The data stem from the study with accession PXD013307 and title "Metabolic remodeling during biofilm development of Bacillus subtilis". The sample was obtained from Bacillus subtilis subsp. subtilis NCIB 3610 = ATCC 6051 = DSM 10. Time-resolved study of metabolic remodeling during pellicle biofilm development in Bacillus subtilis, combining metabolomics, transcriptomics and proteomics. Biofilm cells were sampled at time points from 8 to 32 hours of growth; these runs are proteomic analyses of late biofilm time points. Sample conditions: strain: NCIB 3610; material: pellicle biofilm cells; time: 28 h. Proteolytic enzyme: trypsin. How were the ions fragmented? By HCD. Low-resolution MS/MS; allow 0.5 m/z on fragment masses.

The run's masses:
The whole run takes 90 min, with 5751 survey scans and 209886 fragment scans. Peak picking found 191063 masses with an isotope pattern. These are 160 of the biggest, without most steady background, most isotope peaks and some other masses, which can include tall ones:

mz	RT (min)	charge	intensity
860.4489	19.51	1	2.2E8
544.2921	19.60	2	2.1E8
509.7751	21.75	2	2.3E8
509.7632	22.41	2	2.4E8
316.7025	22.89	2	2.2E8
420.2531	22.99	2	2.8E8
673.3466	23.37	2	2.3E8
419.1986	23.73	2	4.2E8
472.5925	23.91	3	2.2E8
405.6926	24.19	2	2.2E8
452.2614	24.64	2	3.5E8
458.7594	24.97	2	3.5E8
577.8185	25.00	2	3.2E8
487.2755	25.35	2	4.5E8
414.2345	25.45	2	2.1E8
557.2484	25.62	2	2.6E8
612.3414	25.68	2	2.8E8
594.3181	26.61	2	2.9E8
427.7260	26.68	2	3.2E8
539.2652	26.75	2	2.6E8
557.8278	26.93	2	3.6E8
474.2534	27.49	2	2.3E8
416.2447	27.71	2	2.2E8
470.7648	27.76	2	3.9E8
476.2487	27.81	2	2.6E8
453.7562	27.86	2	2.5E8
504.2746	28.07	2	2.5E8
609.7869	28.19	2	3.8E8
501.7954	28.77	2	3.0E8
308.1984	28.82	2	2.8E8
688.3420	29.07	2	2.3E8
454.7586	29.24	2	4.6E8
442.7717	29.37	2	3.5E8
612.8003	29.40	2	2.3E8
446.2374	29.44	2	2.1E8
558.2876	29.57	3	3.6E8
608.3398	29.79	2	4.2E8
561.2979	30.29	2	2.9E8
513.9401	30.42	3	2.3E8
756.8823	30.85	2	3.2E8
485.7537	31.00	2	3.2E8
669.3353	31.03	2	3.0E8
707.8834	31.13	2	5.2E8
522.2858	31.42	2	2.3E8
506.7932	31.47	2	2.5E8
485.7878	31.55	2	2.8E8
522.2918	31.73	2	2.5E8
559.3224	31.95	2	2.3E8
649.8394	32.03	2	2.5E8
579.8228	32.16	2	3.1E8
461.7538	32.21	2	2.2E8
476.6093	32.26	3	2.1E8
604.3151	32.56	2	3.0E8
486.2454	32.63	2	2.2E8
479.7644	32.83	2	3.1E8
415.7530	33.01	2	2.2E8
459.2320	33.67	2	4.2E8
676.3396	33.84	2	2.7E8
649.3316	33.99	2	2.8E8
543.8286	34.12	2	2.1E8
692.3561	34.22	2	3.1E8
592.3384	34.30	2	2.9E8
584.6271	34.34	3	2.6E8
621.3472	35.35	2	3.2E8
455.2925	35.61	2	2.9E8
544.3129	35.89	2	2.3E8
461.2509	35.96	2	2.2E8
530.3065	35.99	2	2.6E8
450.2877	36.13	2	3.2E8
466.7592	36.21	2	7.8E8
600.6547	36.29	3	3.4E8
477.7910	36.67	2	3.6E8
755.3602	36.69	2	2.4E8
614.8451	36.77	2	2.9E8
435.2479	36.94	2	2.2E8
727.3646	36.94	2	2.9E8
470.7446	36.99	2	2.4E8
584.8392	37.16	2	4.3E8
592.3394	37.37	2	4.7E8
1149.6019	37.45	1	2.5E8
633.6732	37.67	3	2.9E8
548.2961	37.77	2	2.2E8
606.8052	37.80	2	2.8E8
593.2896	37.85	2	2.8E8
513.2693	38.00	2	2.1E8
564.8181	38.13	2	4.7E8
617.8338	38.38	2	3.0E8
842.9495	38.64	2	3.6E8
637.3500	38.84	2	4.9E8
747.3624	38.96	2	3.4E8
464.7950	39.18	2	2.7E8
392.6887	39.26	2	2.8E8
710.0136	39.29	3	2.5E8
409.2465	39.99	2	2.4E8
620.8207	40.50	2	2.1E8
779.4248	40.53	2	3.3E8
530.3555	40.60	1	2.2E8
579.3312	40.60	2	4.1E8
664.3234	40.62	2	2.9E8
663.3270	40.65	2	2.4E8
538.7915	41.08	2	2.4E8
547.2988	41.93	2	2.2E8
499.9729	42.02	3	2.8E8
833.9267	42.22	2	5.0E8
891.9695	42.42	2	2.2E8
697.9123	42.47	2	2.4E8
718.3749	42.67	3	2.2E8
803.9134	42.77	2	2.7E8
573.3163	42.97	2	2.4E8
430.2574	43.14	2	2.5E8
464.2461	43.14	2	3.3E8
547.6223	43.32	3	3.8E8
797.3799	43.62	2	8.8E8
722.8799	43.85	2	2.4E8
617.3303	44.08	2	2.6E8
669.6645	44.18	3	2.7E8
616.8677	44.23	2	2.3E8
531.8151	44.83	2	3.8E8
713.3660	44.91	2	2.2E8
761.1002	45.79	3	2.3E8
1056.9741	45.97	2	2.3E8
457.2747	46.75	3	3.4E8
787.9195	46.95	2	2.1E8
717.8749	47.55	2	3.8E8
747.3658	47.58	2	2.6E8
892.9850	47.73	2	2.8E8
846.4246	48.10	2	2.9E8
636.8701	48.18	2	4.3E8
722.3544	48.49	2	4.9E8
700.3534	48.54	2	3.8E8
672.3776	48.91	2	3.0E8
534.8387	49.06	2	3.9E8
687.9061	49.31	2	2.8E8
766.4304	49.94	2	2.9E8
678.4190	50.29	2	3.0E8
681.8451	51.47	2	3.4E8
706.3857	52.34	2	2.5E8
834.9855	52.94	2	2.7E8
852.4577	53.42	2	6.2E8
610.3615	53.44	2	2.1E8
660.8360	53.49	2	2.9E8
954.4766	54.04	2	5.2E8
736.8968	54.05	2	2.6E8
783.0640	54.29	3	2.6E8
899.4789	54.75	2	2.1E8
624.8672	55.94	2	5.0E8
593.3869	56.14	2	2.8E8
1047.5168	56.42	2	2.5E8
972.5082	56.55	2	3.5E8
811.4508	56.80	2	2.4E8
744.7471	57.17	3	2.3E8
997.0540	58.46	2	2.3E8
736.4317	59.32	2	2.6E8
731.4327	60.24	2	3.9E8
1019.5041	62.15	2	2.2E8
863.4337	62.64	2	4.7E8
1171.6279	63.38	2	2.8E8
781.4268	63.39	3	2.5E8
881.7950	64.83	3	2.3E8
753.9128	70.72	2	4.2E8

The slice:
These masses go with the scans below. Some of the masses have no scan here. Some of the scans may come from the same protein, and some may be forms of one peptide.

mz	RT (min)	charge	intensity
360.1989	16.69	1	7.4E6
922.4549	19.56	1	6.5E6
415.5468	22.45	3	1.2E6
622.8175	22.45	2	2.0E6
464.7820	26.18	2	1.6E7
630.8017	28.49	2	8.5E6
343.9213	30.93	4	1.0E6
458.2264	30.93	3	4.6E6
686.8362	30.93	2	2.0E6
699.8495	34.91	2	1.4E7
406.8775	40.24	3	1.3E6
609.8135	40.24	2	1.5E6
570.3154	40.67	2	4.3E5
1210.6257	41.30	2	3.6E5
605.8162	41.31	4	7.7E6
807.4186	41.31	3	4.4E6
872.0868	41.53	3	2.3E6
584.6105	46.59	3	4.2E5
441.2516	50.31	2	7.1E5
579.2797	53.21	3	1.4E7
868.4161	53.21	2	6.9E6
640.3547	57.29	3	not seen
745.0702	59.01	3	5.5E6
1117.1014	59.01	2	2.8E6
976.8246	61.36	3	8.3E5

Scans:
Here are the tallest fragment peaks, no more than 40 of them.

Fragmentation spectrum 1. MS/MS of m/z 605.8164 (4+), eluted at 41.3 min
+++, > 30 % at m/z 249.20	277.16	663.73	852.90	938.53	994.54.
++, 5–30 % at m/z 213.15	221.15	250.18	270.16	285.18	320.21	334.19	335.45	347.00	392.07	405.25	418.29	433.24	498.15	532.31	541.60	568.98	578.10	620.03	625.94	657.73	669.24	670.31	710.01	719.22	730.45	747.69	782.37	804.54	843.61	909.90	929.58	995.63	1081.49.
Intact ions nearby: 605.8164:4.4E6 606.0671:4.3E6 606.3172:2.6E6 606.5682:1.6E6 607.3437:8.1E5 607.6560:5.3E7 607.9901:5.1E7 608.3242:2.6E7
What it could be: {"LYGVIGNPIGHSMSPDIHNASLK": "confident"}
Explained peaks:
| m/z | ion |
|---|---|
| 418.29 | y4 |
| 532.31 | y5 +N |
| 669.24 | y6 +H |
| 335.45 | y6++ |
| 782.37 | y7 +I |
| 994.54 | y9 +PD |
| 719.22 | y13++ |
| 747.69 | y14++ +G |
| 852.90 | y16++ +PI |
| 568.98 | y16+++ |
| 909.90 | y17++ +N |
| 625.94 | y18+++ +G |
| 663.73 | y19+++ +I |
| 277.16 | b2 +LY |
| 334.19 | b3 +G |
| 433.24 | b4 +V |
| 843.61 | y16-H2O++ |
| 249.20 | a2 |
| 405.25 | a4 or y11+++ |
| 1081.49 | y10 or b21++ |

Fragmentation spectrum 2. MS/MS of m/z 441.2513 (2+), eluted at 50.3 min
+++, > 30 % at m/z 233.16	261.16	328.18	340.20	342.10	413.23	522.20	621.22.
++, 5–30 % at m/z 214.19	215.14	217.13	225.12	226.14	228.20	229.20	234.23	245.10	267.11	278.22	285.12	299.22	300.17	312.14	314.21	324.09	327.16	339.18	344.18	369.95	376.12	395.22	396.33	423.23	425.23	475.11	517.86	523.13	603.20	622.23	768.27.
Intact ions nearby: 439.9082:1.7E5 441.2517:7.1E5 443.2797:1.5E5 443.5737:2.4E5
What it could be: {"LFVPFMK": "confident"}
Explained peaks:
| m/z | ion |
|---|---|
| 278.22 | y2 +MK |
| 425.23 | y3 +F |
| 522.20 | y4 +P |
| 621.22 | y5 +V |
| 768.27 | y6 +F |
| 261.16 | b2 +LF |
| 342.10 | b3-H2O |
| 233.16 | a2 |
| 523.13 | y4 13C |
| 622.23 | y5 13C |

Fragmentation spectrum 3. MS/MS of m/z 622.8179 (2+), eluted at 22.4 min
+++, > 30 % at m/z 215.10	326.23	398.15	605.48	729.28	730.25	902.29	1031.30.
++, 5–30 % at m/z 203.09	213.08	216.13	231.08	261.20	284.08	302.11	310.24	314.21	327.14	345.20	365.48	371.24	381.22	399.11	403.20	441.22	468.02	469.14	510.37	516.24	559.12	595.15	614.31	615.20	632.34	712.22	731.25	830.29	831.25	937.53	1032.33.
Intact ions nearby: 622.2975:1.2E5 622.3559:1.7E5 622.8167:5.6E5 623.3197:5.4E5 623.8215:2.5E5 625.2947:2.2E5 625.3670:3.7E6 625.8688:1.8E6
What it could be: {"LTEATPSFHNK": "confident"}
Explained peaks:
| m/z | ion |
|---|---|
| 261.20 | y2 +NK |
| 398.15 | y3 +H |
| 632.34 | y5 +SF |
| 729.28 | y6 +P |
| 830.29 | y7 +T |
| 215.10 | b2 +LT |
| 516.24 | b5 +EAT |
| 381.22 | y3-NH3 |
| 326.23 | b3-H2O |

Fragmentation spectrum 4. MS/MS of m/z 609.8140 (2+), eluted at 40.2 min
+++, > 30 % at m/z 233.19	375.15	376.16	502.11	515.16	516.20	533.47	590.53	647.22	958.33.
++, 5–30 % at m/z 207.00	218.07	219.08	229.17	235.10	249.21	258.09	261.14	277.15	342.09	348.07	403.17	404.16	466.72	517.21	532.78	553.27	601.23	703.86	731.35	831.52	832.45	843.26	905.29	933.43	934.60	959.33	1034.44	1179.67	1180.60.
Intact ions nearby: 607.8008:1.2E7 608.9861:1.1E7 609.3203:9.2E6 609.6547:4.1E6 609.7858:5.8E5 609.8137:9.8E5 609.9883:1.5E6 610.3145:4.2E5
What it could be: {"LFDEIVHSMK": "confident"}
Explained peaks:
| m/z | ion |
|---|---|
| 502.11 | y4 |
| 601.23 | y5 +V |
| 843.26 | y7 +EI |
| 958.33 | y8 +D |
| 553.27 | y9++ +F |
| 261.14 | b2 +LF |
| 233.19 | a2 |
| 348.07 | a3 or y3-NH3 |
| 959.33 | y8 13C |

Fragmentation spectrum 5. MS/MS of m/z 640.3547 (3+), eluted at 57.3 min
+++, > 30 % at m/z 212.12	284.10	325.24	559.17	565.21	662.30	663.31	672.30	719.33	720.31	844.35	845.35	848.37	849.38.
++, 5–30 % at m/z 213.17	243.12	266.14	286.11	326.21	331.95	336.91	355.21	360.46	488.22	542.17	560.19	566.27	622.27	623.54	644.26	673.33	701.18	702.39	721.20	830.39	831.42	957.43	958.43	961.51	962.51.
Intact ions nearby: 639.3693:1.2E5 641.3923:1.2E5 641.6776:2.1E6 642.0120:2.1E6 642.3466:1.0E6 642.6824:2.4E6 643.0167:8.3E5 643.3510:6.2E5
What it could be: no reliable match

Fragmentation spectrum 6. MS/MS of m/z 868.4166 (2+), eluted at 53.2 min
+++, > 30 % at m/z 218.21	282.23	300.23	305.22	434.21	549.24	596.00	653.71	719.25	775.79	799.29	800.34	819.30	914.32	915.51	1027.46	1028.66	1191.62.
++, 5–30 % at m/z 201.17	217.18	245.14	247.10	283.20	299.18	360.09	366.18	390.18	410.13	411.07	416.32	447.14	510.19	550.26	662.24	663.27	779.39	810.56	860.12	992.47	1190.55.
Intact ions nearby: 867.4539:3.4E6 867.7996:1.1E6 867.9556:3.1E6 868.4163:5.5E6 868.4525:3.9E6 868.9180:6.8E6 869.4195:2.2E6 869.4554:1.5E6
What it could be: {"VSIMDYLDHIDESAK": "confident"}
Explained peaks:
| m/z | ion |
|---|---|
| 218.21 | y2 +AK |
| 305.22 | y3 +S |
| 434.21 | y4 +E |
| 549.24 | y5 +D |
| 662.24 | y6 +I |
| 799.29 | y7 +H |
| 914.32 | y8 +D |
| 1027.46 | y9 +L |
| 1190.55 | y10 +Y |
| 596.00 | y10++ |
| 653.71 | y11++ +D |
| 719.25 | y12++ +M |
| 775.79 | y13++ +I |
| 819.30 | y14++ +S |
| 300.23 | b3 +VSI |
| 201.17 | y2-NH3 |
| 416.32 | y4-H2O |
| 282.23 | b3-H2O |

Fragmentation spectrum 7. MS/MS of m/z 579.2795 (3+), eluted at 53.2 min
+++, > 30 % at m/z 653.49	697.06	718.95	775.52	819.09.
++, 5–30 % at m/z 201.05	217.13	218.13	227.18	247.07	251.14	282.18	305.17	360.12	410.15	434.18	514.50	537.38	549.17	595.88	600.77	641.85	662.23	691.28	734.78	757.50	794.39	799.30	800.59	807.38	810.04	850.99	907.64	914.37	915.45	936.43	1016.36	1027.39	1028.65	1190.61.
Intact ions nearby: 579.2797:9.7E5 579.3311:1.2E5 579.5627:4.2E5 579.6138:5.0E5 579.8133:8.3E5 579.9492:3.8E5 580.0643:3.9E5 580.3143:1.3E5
The same neutral mass as scan 6, at another charge and at about the same time. The peaks in common include scan 6's y8, y9, y10, y10++, y11++, y12++, y13++ and y14++.
What it could be: {"VSIMDYLDHIDESAK": "confident"}
Explained peaks:
| m/z | ion |
|---|---|
| 305.17 | y3 +SAK |
| 434.18 | y4 +E |
| 549.17 | y5 +D |
| 662.23 | y6 +I |
| 799.30 | y7 +H |
| 914.37 | y8 +D |
| 1027.39 | y9 +L |
| 514.50 | y9++ |
| 1190.61 | y10 +Y |
| 595.88 | y10++ |
| 653.49 | y11++ +D |
| 718.95 | y12++ +M |
| 775.52 | y13++ +I |
| 819.09 | y14++ +S |
| 201.05 | y2-NH3 |
| 810.04 | y14-H2O++ |
| 282.18 | b3-H2O |
| 691.28 | b6-H2O |
| 915.45 | y8 13C |

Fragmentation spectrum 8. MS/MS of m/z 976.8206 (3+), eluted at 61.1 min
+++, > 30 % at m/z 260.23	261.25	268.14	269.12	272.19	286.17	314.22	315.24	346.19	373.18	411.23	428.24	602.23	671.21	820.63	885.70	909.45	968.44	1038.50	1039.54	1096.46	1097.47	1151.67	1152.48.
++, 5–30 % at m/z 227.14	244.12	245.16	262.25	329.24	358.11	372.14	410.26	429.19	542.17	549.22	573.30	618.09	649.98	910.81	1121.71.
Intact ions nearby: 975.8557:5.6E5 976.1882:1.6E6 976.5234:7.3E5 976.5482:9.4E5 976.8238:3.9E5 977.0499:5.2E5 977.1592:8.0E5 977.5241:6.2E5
What it could be: unidentified

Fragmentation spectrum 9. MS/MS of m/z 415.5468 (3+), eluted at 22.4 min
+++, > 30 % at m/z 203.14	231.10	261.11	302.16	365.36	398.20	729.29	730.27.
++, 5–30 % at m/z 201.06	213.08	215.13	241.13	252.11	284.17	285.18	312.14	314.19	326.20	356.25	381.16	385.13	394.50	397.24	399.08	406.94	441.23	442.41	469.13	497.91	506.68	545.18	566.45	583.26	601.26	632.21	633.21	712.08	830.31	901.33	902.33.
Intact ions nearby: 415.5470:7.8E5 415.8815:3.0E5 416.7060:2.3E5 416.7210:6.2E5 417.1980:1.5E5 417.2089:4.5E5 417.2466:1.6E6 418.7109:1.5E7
The same neutral mass as scan 3, in a different charge state and at about the same time. The peaks in common include that scan's b2, y2, y3, y5, y6 and y7.
What it could be: {"LTEATPSFHNK": "confident"}
Explained peaks:
| m/z | ion |
|---|---|
| 261.11 | y2 +NK |
| 398.20 | y3 +H |
| 545.18 | y4 +F |
| 632.21 | y5 +S |
| 729.29 | y6 +P |
| 365.36 | y6++ |
| 830.31 | y7 +T |
| 901.33 | y8 +A |
| 566.45 | y10++ +TE |
| 215.13 | b2 +LT |
| 356.25 | y6-H2O++ |
| 506.68 | y9-H2O++ |
| 399.08 | y3 13C |
| 633.21 | y5 13C |
| 730.27 | y6 13C |

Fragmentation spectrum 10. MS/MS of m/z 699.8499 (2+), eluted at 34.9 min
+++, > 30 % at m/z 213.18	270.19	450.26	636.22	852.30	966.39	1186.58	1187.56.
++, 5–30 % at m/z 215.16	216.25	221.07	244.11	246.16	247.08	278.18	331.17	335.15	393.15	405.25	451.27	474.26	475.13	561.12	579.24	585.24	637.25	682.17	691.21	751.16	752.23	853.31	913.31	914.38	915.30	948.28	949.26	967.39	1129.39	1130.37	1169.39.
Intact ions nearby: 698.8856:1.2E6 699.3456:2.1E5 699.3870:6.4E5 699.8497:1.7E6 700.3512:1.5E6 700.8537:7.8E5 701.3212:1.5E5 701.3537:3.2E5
What it could be: {"LVGYNTDGEGFVK": "confident"}
Explained peaks:
| m/z | ion |
|---|---|
| 246.16 | y2 +VK |
| 393.15 | y3 +F |
| 450.26 | y4 +G |
| 579.24 | y5 +E |
| 636.22 | y6 +G |
| 751.16 | y7 +D |
| 852.30 | y8 +T |
| 966.39 | y9 +N |
| 1129.39 | y10 +Y |
| 1186.58 | y11 +G |
| 213.18 | b2 +LV |
| 270.19 | b3 +G |
| 949.26 | b9 |
| 561.12 | y5-H2O |
| 948.28 | y9-H2O |
| 1169.39 | y11-NH3 |
| 405.25 | a4 |
| 451.27 | y4 13C |
| 637.25 | y6 13C |
| 752.23 | y7 13C |
| 853.31 | y8 13C |
| 967.39 | y9 13C |
| 1130.37 | y10 13C |
| 1187.56 | y11 13C |

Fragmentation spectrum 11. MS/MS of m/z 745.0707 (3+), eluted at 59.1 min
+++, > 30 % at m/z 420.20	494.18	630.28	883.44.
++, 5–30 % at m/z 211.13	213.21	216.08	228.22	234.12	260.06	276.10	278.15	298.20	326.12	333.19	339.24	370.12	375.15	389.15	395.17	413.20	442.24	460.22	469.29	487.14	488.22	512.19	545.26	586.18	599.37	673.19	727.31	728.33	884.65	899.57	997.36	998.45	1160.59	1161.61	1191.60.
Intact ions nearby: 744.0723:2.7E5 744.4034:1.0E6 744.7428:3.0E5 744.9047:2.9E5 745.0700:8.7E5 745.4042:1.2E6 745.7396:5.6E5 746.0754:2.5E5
What it could be: {"AASSAVVC(cam)DIVYNPIQTALLK": "fairly confident"}
Explained peaks:
| m/z | ion |
|---|---|
| 260.06 | y2 +LK |
| 545.26 | y5 +TAL |
| 673.19 | y6 +Q |
| 883.44 | y8 +PI |
| 442.24 | y8++ |
| 997.36 | y9 +N |
| 1160.59 | y10 +Y |
| 630.28 | y11++ +V |
| 487.14 | b6 |
| 586.18 | b7 +V |
| 370.12 | b5-H2O |
| 998.45 | y9 13C |
| 1161.61 | y10 13C |

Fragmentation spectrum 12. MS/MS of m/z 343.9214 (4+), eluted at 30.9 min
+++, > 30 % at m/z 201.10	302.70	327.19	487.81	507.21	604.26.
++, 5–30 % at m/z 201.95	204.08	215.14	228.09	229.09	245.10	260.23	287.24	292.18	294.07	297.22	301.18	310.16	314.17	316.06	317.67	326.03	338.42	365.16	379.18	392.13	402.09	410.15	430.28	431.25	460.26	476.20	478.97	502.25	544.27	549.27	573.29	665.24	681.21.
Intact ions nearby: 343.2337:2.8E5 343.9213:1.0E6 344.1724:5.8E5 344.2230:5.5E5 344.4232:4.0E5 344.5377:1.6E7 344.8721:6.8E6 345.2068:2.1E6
What it could be: {"DLGLDGHYHAFK": "confident"}
Explained peaks:
| m/z | ion |
|---|---|
| 294.07 | y2 +FK |
| 365.16 | y3 +A |
| 502.25 | y4 +H |
| 665.24 | y5 +Y |
| 430.28 | y7++ +GH |
| 287.24 | y7+++ |
| 487.81 | y8++ +D |
| 544.27 | y9++ +L |
| 229.09 | b2 +DL |
| 201.10 | a2 |

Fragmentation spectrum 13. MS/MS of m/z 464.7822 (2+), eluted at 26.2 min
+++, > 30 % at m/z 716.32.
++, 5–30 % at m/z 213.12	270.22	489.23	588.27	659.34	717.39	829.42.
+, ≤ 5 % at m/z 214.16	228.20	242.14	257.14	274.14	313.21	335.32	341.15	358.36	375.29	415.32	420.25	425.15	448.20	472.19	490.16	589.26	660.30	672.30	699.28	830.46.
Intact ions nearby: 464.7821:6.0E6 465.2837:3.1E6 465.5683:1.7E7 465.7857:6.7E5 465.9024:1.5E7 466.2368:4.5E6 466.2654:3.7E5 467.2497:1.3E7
What it could be: {"VLGAVNTVR": "tentative", "VIGAVNTVR": "tentative"}
Leucine and isoleucine cannot be told apart here.
Explained peaks, assuming the first:
| m/z | ion |
|---|---|
| 274.14 | y2 +VR |
| 375.29 | y3 +T |
| 489.23 | y4 +N |
| 588.27 | y5 +V |
| 659.34 | y6 +A |
| 716.32 | y7 +G |
| 829.42 | y8 +L |
| 415.32 | y8++ |
| 213.12 | b2 +VL |
| 270.22 | b3 +G |
| 341.15 | b4 +A |
| 472.19 | y4-NH3 |
| 699.28 | y7-NH3 |
| 242.14 | a3 |
| 313.21 | a4 |
| 490.16 | y4 13C |
| 589.26 | y5 13C |
| 660.30 | y6 13C |
| 717.39 | y7 13C |
| 830.46 | y8 13C |

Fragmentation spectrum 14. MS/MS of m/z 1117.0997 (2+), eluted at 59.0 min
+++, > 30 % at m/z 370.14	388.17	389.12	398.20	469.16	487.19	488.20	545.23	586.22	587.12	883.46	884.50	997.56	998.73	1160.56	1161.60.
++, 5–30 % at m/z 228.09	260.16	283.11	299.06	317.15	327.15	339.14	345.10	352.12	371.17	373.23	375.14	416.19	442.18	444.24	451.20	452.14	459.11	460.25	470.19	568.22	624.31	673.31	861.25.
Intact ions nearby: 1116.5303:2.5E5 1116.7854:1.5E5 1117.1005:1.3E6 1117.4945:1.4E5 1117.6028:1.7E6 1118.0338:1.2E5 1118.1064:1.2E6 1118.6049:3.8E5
The same neutral mass as scan 11, in a different charge state and at about the same time. The peaks in common include scan 11's b6, b7, y2, y5, y6, y8, y9 and y10.
What it could be: {"AASSAVVC(cam)DIVYNPIQTALLK": "confident"}
Explained peaks:
| m/z | ion |
|---|---|
| 260.16 | y2 +LK |
| 373.23 | y3 +L |
| 444.24 | y4 +A |
| 545.23 | y5 +T |
| 673.31 | y6 +Q |
| 883.46 | y8 +PI |
| 997.56 | y9 +N |
| 1160.56 | y10 +Y |
| 317.15 | b4 |
| 388.17 | b5 +A |
| 487.19 | b6 +V |
| 586.22 | b7 +V |
| 861.25 | b9 +C(cam)D |
| 299.06 | b4-H2O |
| 370.14 | b5-H2O |
| 469.16 | b6-H2O |
| 568.22 | b7-H2O |
| 459.11 | a6 |
| 998.73 | y9 13C |

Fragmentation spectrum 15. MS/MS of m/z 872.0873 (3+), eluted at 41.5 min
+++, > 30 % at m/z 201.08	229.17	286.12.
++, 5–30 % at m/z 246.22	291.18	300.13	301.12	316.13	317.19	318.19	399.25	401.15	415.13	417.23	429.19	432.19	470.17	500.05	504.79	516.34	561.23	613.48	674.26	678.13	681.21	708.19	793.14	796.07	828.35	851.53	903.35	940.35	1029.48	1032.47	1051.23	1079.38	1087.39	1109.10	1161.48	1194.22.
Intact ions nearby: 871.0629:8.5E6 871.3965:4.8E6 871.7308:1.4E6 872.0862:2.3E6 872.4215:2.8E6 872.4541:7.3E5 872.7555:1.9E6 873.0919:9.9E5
What it could be: {"DLGLDGHYHAFKVEENDLEDAVK": "confident"}
Explained peaks:
| m/z | ion |
|---|---|
| 246.22 | y2 +VK |
| 317.19 | y3 +A |
| 432.19 | y4 +D |
| 561.23 | y5 +E |
| 674.26 | y6 +L |
| 903.35 | y8 +ND |
| 1032.47 | y9 +E |
| 1161.48 | y10 +E |
| 1051.23 | y18++ |
| 796.07 | y21+++ +GLD |
| 229.17 | b2 +DL |
| 286.12 | b3 +G |
| 399.25 | b4 +L |
| 708.19 | b7 +DGH |
| 504.79 | b9++ +YH |
| 1079.38 | b10 +A |
| 678.13 | b12++ +FK |
| 300.13 | y3-NH3 |
| 201.08 | a2 |

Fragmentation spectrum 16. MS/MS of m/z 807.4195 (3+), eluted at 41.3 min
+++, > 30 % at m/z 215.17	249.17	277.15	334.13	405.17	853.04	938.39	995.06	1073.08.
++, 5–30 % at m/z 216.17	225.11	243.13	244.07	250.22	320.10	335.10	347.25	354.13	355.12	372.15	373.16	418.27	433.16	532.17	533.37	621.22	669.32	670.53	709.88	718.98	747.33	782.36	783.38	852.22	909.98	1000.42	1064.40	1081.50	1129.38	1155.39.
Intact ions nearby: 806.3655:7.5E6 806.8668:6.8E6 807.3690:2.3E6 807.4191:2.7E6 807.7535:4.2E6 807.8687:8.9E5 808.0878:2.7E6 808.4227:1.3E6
The same neutral mass as scan 1, at another charge and at about the same time. The peaks in common include scan 1's b3, b4, y4, y5, y6, y7, y13++ and y14++.
What it could be: {"LYGVIGNPIGHSMSPDIHNASLK": "confident"}
Explained peaks:
| m/z | ion |
|---|---|
| 347.25 | y3 +SLK |
| 418.27 | y4 +A |
| 532.17 | y5 +N |
| 669.32 | y6 +H |
| 782.36 | y7 +I |
| 1081.50 | y10 +SPD |
| 718.98 | y13++ +HSM |
| 747.33 | y14++ +G |
| 852.22 | y16++ +PI |
| 938.39 | y18++ +GN |
| 277.15 | b2 +LY |
| 334.13 | b3 +G |
| 433.16 | b4 +V |
| 243.13 | y2-NH3 |
| 249.17 | a2 |
| 405.17 | y11+++ or a4 |

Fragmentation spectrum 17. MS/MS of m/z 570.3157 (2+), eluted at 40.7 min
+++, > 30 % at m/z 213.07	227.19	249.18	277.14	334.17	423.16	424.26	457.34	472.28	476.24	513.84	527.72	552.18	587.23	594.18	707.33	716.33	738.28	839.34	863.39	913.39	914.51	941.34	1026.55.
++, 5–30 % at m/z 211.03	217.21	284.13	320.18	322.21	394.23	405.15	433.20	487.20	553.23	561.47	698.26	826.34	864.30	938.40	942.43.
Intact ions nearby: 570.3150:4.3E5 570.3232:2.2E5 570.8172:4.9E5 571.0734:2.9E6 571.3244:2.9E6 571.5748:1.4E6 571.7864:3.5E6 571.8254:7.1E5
Relative to scan 1, this peptide measures about 1280.62 Da lighter. The peaks in common include that scan's b2, b3 and b4.
What it could be: {"LYGVIGNPIGH": "confident"}
Explained peaks:
| m/z | ion |
|---|---|
| 213.07 | y2 +GH |
| 423.16 | y4 +PI |
| 594.18 | y6 +GN |
| 707.33 | y7 +I |
| 863.39 | y9 +GV |
| 1026.55 | y10 +Y |
| 513.84 | y10++ |
| 277.14 | b2 +LY |
| 334.17 | b3 +G |
| 433.20 | b4 +V |
| 249.18 | a2 |
| 405.15 | y4-H2O or a4 |
| 561.47 | precursor-H2O++ |
| 864.30 | y9 13C |

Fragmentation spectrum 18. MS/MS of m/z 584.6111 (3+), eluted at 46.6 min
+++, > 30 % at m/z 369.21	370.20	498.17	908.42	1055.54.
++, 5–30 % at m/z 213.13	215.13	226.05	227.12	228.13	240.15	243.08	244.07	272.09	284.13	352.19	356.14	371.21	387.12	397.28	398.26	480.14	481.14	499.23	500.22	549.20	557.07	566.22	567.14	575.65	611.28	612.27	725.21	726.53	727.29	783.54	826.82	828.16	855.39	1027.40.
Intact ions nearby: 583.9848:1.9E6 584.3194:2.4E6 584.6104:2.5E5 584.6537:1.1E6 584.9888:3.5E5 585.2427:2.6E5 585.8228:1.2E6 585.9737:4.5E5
Compared with scan 6, the neutral mass is about 15.99 Da heavier. The peaks in common include scan 6's y5 and y9. Shifted by that mass, divided by the ion's charge: scan 6's y13++ to 783.54, y14++ to 826.82.
What it could be: {"VSIM(ox)DYLDHIDESAK": "fairly confident"}
Explained peaks:
| m/z | ion |
|---|---|
| 549.20 | y5 |
| 1027.40 | y9 |
| 783.54 | y13++ |
| 826.82 | y14++ +S |
| 725.21 | b6 |
| 272.09 | a3 |

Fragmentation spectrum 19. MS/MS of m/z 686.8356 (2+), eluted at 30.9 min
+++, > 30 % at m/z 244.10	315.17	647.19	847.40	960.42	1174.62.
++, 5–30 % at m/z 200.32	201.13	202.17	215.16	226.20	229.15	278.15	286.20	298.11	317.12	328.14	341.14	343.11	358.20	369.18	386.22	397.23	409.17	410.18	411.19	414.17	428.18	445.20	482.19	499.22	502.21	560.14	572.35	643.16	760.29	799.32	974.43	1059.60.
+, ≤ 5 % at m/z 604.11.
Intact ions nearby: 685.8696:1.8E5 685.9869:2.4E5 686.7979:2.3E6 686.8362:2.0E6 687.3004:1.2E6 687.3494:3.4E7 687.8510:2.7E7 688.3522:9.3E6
What it could be: {"DLGLDGHYHAFK": "fairly confident"}
Explained peaks:
| m/z | ion |
|---|---|
| 502.21 | y4 |
| 974.43 | y8 |
| 229.15 | b2 +DL |
| 286.20 | b3 +G |
| 647.19 | y5-H2O |
| 201.13 | a2 |

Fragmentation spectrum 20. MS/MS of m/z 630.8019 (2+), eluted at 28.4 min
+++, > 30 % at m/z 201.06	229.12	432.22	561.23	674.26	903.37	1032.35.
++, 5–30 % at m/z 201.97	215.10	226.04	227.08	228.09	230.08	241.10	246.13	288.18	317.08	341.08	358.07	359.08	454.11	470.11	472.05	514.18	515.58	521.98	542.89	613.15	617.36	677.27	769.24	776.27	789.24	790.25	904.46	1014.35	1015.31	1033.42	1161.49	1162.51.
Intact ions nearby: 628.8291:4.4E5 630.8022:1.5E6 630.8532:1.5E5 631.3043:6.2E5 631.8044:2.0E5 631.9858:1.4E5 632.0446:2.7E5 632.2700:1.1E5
Relative to scan 15, the neutral mass is about 1353.65 Da lighter. The peaks in common include that scan's y2, y3, y4, y5, y6, y8, y9 and y10.
What it could be: {"VEENDLEDAVK": "confident"}
Explained peaks:
| m/z | ion |
|---|---|
| 246.13 | y2 +VK |
| 317.08 | y3 +A |
| 432.22 | y4 +D |
| 561.23 | y5 +E |
| 674.26 | y6 +L |
| 789.24 | y7 +D |
| 903.37 | y8 +N |
| 1032.35 | y9 +E |
| 1161.49 | y10 +E |
| 229.12 | b2 +VE |
| 358.07 | b3 +E |
| 472.05 | b4 +N |
| 228.09 | y2-H2O |
| 341.08 | b3-NH3 |
| 454.11 | b4-H2O |
| 201.06 | a2 |
| 790.25 | y7 13C |
| 904.46 | y8 13C |
| 1033.42 | y9 13C |
| 1162.51 | y10 13C |

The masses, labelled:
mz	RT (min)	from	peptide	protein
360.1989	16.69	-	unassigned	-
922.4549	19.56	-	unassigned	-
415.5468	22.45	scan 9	LTEATPSFHNK	aroE
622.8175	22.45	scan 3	LTEATPSFHNK	aroE
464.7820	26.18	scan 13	VLGAVNTVR (I or L uncertain)	aroE
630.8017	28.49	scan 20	VEENDLEDAVK	aroE
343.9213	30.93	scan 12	DLGLDGHYHAFK	aroE
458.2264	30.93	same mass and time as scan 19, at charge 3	DLGLDGHYHAFK	aroE
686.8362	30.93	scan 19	DLGLDGHYHAFK	aroE
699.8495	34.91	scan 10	LVGYNTDGEGFVK	aroE
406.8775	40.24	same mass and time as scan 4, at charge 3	LFDEIVHSMK	hemAT
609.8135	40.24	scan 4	LFDEIVHSMK	hemAT
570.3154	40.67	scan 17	LYGVIGNPIGH	aroE
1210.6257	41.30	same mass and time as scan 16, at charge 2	LYGVIGNPIGHSMSPDIHNASLK	aroE
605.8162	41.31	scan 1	LYGVIGNPIGHSMSPDIHNASLK	aroE
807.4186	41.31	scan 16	LYGVIGNPIGHSMSPDIHNASLK	aroE
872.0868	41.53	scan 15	DLGLDGHYHAFKVEENDLEDAVK	aroE
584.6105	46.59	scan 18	VSIM(ox)DYLDHIDESAK	aroE
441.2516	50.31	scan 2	LFVPFMK	dacC
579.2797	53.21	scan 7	VSIMDYLDHIDESAK	aroE
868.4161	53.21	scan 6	VSIMDYLDHIDESAK	aroE
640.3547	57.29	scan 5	unassigned	-
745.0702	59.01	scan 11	AASSAVVC(cam)DIVYNPIQTALLK	aroE
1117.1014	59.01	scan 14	AASSAVVC(cam)DIVYNPIQTALLK	aroE
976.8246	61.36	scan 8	unassigned	-

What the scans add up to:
- Scans 1, 3, 6, 7, 9, 10, 11, 12, 13, 14, 15, 16, 17, 18, 19 and 20: 10 peptides of Shikimate dehydrogenase (NADP(+)) (aroE, P54374). These scans cover residues 4-49, 67-90, 96-108, 160-170 and 210-230 of its 280 residues.